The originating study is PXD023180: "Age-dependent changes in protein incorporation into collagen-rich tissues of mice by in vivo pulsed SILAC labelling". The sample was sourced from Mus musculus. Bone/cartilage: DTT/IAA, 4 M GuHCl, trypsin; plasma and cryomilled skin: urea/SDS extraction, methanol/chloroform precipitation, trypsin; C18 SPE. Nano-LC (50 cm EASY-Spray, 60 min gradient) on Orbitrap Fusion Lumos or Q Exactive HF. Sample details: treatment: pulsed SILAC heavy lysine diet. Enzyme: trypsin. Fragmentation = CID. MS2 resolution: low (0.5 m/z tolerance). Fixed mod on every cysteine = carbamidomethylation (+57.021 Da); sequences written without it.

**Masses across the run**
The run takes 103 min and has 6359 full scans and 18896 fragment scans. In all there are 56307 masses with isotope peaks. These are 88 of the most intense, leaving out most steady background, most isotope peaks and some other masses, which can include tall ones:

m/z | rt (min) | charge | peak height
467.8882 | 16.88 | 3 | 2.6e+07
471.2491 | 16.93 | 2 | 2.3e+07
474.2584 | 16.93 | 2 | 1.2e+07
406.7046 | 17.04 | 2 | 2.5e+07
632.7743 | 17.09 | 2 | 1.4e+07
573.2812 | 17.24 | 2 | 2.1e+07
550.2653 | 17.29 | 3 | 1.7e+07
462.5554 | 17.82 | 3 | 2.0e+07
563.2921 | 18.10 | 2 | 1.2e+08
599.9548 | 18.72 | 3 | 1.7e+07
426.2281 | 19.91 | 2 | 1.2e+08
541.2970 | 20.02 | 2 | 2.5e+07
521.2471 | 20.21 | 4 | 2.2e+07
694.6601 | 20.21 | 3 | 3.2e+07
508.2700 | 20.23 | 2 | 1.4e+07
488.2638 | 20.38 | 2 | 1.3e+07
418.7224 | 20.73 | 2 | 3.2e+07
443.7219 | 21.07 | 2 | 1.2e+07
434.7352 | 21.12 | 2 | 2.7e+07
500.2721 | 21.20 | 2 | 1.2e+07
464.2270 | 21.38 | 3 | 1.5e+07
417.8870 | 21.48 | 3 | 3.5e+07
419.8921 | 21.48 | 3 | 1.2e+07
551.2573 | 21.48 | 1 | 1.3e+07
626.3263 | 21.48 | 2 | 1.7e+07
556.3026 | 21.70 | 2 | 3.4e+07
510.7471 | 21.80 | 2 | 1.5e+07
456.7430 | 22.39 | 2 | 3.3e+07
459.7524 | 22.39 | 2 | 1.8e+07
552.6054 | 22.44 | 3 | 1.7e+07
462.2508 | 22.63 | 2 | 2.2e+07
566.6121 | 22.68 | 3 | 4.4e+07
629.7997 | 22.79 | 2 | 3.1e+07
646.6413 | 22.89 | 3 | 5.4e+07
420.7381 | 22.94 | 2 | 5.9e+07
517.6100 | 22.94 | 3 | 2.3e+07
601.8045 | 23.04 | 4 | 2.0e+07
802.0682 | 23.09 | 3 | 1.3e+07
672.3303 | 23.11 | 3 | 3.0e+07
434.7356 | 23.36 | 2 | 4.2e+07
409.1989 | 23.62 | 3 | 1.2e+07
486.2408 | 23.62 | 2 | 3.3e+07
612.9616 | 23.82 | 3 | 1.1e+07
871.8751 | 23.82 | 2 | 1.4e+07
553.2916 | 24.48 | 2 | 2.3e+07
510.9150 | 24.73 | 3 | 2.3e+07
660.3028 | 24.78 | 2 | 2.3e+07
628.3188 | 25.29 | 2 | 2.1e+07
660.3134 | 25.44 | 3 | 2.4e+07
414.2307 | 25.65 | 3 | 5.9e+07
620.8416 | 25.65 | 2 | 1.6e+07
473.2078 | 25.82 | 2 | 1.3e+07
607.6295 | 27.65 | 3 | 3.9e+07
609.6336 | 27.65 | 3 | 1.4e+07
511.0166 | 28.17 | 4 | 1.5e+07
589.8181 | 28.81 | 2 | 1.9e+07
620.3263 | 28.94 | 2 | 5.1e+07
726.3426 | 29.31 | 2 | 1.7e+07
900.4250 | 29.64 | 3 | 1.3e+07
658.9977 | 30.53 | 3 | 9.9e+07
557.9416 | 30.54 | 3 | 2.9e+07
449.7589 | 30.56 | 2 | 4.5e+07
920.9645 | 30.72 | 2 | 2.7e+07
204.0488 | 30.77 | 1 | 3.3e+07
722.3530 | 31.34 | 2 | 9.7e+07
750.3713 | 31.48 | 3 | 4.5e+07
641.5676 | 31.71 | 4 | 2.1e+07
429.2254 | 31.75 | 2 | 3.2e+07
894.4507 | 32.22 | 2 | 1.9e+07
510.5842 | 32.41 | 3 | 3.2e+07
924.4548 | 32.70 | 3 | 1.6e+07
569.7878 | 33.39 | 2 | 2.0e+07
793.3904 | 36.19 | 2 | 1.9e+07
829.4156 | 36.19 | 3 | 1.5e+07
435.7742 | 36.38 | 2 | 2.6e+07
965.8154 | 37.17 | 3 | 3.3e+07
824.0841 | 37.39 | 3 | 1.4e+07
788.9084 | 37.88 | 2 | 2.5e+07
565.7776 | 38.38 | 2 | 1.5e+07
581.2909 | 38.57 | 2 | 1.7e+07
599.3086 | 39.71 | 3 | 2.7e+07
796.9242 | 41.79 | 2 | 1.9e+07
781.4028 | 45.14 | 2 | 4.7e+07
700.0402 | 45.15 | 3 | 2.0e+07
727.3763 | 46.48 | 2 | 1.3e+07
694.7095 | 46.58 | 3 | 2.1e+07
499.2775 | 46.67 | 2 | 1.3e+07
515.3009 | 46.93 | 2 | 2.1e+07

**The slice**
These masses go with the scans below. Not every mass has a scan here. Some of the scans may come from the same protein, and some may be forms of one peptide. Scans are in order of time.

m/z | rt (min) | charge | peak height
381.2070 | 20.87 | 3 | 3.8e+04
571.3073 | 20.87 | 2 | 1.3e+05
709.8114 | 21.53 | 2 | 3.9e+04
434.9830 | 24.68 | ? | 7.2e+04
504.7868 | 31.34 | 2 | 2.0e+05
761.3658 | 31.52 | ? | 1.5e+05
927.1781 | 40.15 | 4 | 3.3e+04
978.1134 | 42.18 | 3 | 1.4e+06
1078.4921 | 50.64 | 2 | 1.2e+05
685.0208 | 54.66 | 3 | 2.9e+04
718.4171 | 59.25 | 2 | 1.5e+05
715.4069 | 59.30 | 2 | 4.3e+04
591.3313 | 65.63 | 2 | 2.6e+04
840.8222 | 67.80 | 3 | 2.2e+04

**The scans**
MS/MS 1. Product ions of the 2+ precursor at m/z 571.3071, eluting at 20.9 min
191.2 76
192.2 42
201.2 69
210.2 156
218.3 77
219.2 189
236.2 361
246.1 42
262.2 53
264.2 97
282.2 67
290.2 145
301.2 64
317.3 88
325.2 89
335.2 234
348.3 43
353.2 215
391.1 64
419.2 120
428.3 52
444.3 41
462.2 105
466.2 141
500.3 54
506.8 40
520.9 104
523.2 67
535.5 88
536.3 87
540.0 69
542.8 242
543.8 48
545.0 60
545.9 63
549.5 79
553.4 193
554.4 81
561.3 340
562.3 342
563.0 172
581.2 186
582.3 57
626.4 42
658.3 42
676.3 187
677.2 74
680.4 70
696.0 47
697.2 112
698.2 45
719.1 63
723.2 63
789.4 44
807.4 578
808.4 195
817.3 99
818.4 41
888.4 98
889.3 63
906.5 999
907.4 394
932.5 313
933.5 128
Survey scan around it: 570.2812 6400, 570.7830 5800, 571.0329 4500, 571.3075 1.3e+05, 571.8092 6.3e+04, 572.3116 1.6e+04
Interpretation: TK[+6.0201]VMDVHDGK[+6.0201] - very high
Source protein: Keratin, type I cytoskeletal 14 (Krt14, Q61781) (or a close relative)
Ion assignments:
210.2 y2
218.3 b2-H2O
219.2 b2-NH3
236.2 b2
317.3 b3-H2O
325.2 y3
335.2 b3
444.3 y4-H2O
462.2 y4
466.2 b4
520.9 y9(2+)
561.3 y5
562.3 precursor-H2O(2+)
581.2 b5
582.3 b5 isotope
658.3 y6-H2O
676.3 y6
677.2 y6 isotope
680.4 b6
807.4 y7
808.4 y7 isotope
817.3 b7
818.4 b7 isotope
888.4 y8-H2O
906.5 y8
907.4 y8 isotope
932.5 b8
933.5 b8 isotope

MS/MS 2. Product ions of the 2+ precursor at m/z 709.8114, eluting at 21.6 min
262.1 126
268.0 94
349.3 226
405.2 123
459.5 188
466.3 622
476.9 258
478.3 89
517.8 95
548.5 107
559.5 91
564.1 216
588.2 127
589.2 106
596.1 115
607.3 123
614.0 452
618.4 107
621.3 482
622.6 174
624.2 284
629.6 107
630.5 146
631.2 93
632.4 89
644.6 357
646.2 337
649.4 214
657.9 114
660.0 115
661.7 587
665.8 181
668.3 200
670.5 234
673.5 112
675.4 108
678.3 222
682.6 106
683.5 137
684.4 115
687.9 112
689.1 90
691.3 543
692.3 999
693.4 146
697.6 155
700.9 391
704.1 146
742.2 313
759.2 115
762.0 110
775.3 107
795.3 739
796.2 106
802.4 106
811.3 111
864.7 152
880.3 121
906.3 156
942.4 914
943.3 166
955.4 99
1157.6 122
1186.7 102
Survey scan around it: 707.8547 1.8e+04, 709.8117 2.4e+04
Interpretation: SSSSQFSSGSQSSR - very high
Source protein: Keratin, type I cytoskeletal 14 (Krt14, Q61781) (or a close relative)
Ion assignments:
262.1 y2 or b3
349.3 y3 or b4
564.1 y5
607.3 b6-NH3
621.3 y6
624.2 b6
700.9 precursor-H2O(2+)
795.3 y8
796.2 y8 isotope
942.4 y9
943.3 y9 isotope
1157.6 y11 or b12

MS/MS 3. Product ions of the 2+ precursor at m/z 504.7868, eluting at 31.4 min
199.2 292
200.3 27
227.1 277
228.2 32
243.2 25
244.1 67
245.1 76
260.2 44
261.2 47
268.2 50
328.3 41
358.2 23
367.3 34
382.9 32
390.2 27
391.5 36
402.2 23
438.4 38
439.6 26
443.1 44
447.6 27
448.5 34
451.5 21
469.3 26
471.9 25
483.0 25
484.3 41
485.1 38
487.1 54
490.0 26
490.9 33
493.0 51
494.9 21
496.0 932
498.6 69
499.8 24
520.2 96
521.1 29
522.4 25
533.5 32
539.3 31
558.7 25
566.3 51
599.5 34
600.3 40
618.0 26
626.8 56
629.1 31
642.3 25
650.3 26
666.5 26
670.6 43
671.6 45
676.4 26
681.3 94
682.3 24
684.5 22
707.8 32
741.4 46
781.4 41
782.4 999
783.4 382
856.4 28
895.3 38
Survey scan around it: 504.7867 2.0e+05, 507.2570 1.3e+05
Interpretation: LLTDQAVDK[+6.0201] - very high
Source protein: Pregnancy zone protein (Pzp, Q61838)
Ion assignments:
199.2 a2
227.1 b2
268.2 y2
328.3 b3
367.3 y3
496.0 precursor-H2O(2+)
566.3 y5
642.3 b6
681.3 y6
682.3 y6 isotope
741.4 b7
782.4 y7
783.4 y7 isotope
856.4 b8

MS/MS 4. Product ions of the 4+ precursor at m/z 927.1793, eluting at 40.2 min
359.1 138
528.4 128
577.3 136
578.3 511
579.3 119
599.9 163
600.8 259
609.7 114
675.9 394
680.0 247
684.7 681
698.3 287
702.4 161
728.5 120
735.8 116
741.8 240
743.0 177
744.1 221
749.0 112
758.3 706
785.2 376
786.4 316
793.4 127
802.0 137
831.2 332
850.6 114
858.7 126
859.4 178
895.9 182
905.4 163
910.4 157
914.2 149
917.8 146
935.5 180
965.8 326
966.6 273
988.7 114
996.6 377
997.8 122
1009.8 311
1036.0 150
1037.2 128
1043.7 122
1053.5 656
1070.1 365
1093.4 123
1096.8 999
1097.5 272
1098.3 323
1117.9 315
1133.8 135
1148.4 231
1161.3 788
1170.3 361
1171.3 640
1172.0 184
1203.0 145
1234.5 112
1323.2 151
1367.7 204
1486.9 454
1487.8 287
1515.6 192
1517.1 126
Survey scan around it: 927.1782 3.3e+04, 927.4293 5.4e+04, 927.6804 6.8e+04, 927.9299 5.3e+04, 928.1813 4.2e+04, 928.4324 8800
Interpretation: LLEGEDAHLSSSQFSSSSQFSSGSQSSRDVTSTNR - very high
Source protein: Keratin, type I cytoskeletal 14 (Krt14, Q61781) (or a close relative)
Ion assignments:
578.3 y5
579.3 y5 isotope
684.7 b13(2+)
702.4 y20(3+)
728.5 b7
758.3 b14(2+)
785.2 y15(2+)
910.4 y26(3+)
965.8 y18(2+)
1009.8 y19(2+)
1096.8 y21(2+)
1117.9 y32(3+)
1170.3 y22(2+)
1234.5 y23(2+)
1367.7 b13
1515.6 b29(2+)

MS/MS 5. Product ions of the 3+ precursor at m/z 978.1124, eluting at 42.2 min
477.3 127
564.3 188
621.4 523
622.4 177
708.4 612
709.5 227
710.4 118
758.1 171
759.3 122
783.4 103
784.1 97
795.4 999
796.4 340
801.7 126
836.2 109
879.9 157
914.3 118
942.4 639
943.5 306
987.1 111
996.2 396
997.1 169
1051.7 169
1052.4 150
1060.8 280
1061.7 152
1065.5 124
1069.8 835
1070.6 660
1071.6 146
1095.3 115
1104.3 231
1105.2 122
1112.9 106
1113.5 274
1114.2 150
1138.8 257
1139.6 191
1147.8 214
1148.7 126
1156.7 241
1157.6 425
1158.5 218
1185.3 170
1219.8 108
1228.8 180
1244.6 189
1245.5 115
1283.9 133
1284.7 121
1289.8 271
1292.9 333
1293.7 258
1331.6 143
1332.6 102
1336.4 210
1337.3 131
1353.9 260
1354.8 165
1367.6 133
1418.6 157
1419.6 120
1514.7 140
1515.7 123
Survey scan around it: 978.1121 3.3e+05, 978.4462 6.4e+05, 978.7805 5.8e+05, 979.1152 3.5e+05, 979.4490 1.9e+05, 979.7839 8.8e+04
Against scan 4, the neutral mass is about 773.37 Da lighter. The peaks in common include scan 4's b13 and b14(2+). Shifted by that mass, divided by the ion's charge: scan 4's y22(2+) to 783.4 (y15(2+) here).
Interpretation: LLEGEDAHLSSSQFSSSSQFSSGSQSSR - very high
Source protein: Keratin, type I cytoskeletal 14 (Krt14, Q61781) (or a close relative)
Ion assignments:
477.3 y4
564.3 y5
621.4 y6
622.4 y6 isotope
708.4 y7
709.5 y7 isotope
758.1 b14(2+)
783.4 y15(2+)
795.4 y8
796.4 y8 isotope
801.7 b15(2+)
942.4 y9
943.5 y9 isotope
987.1 b19-H2O(2+)
996.2 b19(2+)
1065.5 b10
1069.8 b20(2+)
1112.9 b21(2+)
1138.8 y22(2+)
1156.7 b22(2+)
1157.6 y11
1158.5 y11 isotope
1185.3 b23(2+)
1219.8 b24-H2O(2+)
1228.8 b24(2+)
1244.6 y12
1245.5 y12 isotope
1292.9 b25(2+)
1331.6 y13
1332.6 y13 isotope
1336.4 b26(2+)
1353.9 y26(2+)
1367.6 b13
1418.6 y14
1419.6 y14 isotope
1514.7 b14
1515.7 b14 isotope

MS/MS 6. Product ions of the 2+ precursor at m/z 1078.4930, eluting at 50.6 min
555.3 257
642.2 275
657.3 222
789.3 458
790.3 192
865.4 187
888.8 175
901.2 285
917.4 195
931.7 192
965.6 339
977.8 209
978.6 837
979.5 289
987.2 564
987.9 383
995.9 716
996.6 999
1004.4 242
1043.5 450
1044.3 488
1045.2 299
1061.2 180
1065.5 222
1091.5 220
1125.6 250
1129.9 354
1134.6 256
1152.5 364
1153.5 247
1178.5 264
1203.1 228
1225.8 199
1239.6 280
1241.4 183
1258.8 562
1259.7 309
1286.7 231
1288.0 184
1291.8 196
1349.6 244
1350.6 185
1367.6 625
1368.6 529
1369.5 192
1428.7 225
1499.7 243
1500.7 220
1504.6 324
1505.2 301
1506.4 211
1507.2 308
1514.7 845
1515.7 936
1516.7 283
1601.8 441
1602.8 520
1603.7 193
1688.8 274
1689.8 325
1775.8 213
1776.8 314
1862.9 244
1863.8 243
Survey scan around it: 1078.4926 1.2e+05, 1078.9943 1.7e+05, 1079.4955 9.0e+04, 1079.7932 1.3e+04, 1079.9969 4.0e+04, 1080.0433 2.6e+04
Compared with scan 5, this peptide measures about 776.34 Da lighter. Shared peaks include scan 5's b10, b13, b14 and b19(2+). Moved by the same mass, divided by the ion's charge: that scan's y13 to 555.3 (y5 here), y14 to 642.2 (y6 here), y26(2+) to 965.6 (y18(2+) here).
Interpretation: LLEGEDAHLSSSQFSSSSQF - very high
Source protein: Keratin, type I cytoskeletal 14 (Krt14, Q61781) (or a close relative)
Ion assignments:
555.3 y5
642.2 y6
657.3 b6
789.3 y7
790.3 y7 isotope
865.4 b8
901.2 y17(2+)
917.4 y8
965.6 y18(2+)
978.6 b9
979.5 b9 isotope
995.9 b19(2+)
1004.4 y9
1065.5 b10
1091.5 y10
1134.6 b11-H2O
1152.5 b11
1153.5 b11 isotope
1178.5 y11
1239.6 b12
1349.6 b13-H2O
1367.6 b13
1368.6 b13 isotope
1428.7 y13
1499.7 y14
1500.7 y14 isotope
1514.7 b14
1515.7 b14 isotope
1601.8 b15
1602.8 b15 isotope
1688.8 b16
1689.8 b16 isotope
1775.8 b17
1862.9 b18
1863.8 b18 isotope

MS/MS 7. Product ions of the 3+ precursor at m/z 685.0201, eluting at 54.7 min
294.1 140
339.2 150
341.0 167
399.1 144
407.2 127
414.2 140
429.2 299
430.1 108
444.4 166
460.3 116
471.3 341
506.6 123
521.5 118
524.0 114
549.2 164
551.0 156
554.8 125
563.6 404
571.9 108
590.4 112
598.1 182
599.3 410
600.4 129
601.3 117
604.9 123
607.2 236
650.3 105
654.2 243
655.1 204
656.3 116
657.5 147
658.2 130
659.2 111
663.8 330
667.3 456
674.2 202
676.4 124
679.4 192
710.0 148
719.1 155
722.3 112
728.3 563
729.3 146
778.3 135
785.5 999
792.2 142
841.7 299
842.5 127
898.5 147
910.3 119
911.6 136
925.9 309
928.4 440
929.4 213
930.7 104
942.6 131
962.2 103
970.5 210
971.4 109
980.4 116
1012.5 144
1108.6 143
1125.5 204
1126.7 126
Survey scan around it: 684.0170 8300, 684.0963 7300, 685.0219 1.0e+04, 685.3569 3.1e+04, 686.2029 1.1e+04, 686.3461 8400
Interpretation: GSIFNLGSHVLSLEQGNM[+15.9949]K[+6.0201] - high
Source protein: Pregnancy zone protein (Pzp, Q61838)
Ion assignments:
414.2 y3
471.3 y4
521.5 y9(2+)
563.6 b11(2+)
599.3 y5
600.4 y5 isotope
663.8 b13(2+)
728.3 y6
729.3 y6 isotope
898.5 y16(2+)
928.4 y8
929.4 y8 isotope
1012.5 b10
1125.5 b11

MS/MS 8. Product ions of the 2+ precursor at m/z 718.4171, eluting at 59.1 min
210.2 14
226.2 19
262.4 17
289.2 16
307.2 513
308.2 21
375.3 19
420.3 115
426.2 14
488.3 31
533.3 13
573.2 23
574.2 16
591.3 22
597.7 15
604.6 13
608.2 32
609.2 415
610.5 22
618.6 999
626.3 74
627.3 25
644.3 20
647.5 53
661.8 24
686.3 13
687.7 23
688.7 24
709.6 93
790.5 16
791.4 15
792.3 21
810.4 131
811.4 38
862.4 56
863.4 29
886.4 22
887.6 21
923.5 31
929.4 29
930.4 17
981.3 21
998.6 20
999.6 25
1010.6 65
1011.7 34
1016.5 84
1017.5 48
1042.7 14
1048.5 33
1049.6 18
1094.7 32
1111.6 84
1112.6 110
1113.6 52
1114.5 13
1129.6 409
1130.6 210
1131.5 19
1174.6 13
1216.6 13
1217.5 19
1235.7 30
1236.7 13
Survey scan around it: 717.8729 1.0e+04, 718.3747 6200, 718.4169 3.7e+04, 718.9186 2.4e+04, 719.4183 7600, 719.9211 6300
Interpretation: LSPQSIYNLLPGK[+6.0201] - very high
Source protein: Pregnancy zone protein (Pzp, Q61838)
Ion assignments:
307.2 y3
420.3 y4
608.2 b6-H2O
609.2 b6-NH3 or y11-H2O(2+)
618.6 y11(2+)
626.3 b6
627.3 b6 isotope
647.5 y6
661.8 y12(2+)
709.6 precursor-H2O(2+)
810.4 y7
811.4 y7 isotope
886.4 b8-NH3
923.5 y8
999.6 b9-NH3
1010.6 y9
1011.7 y9 isotope
1016.5 b9
1017.5 b9 isotope
1111.6 b10-H2O
1112.6 b10-NH3
1113.6 b10-NH3 isotope
1129.6 b10
1130.6 b10 isotope
1235.7 y11
1236.7 y11 isotope

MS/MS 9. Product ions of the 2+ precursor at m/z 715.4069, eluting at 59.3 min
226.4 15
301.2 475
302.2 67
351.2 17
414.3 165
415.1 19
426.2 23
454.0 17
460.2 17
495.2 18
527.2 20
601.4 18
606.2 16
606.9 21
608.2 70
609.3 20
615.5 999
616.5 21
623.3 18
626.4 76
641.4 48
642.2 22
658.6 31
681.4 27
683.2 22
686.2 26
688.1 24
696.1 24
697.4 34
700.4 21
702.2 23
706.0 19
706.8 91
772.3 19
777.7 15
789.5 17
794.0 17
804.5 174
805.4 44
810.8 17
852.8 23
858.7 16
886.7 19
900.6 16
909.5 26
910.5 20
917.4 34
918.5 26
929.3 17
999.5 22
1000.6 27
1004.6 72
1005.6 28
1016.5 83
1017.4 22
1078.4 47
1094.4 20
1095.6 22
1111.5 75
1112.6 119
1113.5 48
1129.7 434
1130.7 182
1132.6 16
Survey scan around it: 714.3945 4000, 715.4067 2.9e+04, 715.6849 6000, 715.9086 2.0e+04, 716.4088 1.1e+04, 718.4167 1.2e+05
Relative to scan 8, the neutral mass is about 6.02 Da lighter. Recurring here: scan 8's b6, b9 and b10. Moved by the same mass: scan 8's y3 to 301.2, y4 to 414.3, y6 to 641.4, y7 to 804.5, y9 to 1004.6.
Interpretation: LSPQSIYNLLPGK - very high
Source protein: Pregnancy zone protein (Pzp, Q61838)
Ion assignments:
301.2 y3
414.3 y4
415.1 y4 isotope
426.2 b4
527.2 y5
615.5 y11(2+)
626.4 b6
641.4 y6
642.2 y6 isotope
804.5 y7
805.4 y7 isotope
999.5 b9-NH3
1004.6 y9
1005.6 y9 isotope
1016.5 b9
1017.4 b9 isotope
1112.6 b10-NH3
1113.5 b10-NH3 isotope
1129.7 b10
1130.7 b10 isotope

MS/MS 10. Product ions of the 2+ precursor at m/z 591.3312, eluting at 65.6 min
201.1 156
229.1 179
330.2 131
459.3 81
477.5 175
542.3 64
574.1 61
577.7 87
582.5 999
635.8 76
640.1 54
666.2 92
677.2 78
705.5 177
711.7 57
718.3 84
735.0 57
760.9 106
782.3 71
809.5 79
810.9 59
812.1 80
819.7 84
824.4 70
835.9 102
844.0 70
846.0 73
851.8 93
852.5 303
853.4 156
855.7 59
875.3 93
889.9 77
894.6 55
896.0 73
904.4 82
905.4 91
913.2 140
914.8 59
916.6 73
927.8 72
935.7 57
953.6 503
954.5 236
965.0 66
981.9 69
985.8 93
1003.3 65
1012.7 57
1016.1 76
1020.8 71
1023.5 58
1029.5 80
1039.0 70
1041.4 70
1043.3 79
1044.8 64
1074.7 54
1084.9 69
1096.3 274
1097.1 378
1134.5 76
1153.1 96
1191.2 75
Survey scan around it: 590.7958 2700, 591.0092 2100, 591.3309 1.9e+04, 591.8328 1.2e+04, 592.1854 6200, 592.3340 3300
Interpretation: DLTFYYLIK[+6.0201] - very high
Source protein: Pregnancy zone protein (Pzp, Q61838)
Ion assignments:
201.1 a2
229.1 b2
330.2 b3
477.5 y7(2+)
542.3 y4
582.5 precursor-H2O(2+)
705.5 y5
852.5 y6
853.4 y6 isotope
916.6 b7
935.7 y7-H2O
953.6 y7
954.5 y7 isotope
1029.5 b8

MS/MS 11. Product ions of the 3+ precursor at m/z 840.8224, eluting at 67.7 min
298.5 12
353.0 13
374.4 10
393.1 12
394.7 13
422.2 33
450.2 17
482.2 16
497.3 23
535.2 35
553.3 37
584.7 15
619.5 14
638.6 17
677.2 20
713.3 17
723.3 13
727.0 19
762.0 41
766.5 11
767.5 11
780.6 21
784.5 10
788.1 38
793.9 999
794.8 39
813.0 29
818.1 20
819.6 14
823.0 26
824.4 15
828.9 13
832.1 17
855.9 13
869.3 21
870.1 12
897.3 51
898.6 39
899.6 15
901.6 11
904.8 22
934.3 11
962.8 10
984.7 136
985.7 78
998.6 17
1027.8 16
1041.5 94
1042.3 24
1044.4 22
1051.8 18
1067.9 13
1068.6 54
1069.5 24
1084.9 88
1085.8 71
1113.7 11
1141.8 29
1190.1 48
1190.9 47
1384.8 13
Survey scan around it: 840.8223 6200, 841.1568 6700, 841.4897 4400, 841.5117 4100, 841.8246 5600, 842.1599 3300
Interpretation: AAPLSLCALTAVDQSVLLLK[+6.0201]PEAK[+6.0201] - very high
Source protein: Pregnancy zone protein (Pzp, Q61838)
Ion assignments:
422.2 b5-H2O
553.3 b6
762.0 y14(2+)
793.9 y22(3+)
897.3 b9
904.8 y17(2+)
984.7 y18(2+)
1041.5 y19(2+) or a11
1084.9 y20(2+) or b21(2+)
1190.1 y22(2+)

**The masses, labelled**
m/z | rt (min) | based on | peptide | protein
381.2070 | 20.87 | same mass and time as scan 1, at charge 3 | TK[+6.0201]VMDVHDGK[+6.0201] | Krt14 (or a close relative)
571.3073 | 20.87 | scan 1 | TK[+6.0201]VMDVHDGK[+6.0201] | Krt14 (or a close relative)
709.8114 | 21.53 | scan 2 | SSSSQFSSGSQSSR | Krt14 (or a close relative)
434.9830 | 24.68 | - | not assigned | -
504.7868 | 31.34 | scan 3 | LLTDQAVDK[+6.0201] | Pzp
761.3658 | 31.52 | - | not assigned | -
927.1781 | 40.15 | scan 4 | LLEGEDAHLSSSQFSSSSQFSSGSQSSRDVTSTNR | Krt14 (or a close relative)
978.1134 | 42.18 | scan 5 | LLEGEDAHLSSSQFSSSSQFSSGSQSSR | Krt14 (or a close relative)
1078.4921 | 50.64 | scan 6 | LLEGEDAHLSSSQFSSSSQF | Krt14 (or a close relative)
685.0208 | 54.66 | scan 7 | GSIFNLGSHVLSLEQGNM[+15.9949]K[+6.0201] | Pzp
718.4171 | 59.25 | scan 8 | LSPQSIYNLLPGK[+6.0201] | Pzp
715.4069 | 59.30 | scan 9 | LSPQSIYNLLPGK | Pzp
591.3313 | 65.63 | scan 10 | DLTFYYLIK[+6.0201] | Pzp
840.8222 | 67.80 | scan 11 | AAPLSLCALTAVDQSVLLLK[+6.0201]PEAK[+6.0201] | Pzp

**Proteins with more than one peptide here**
- Scans 1, 2, 4, 5 and 6: 5 peptides of Keratin, type I cytoskeletal 14 (Krt14, Q61781). These scans cover residues 424-458 and 462-471 of its 484 residues.
- Scans 3, 7, 8, 9, 10 and 11: 5 peptides of Pregnancy zone protein (Pzp, Q61838). These scans cover residues 73-81, 491-499, 502-520 and 588-624 of its 1495 residues.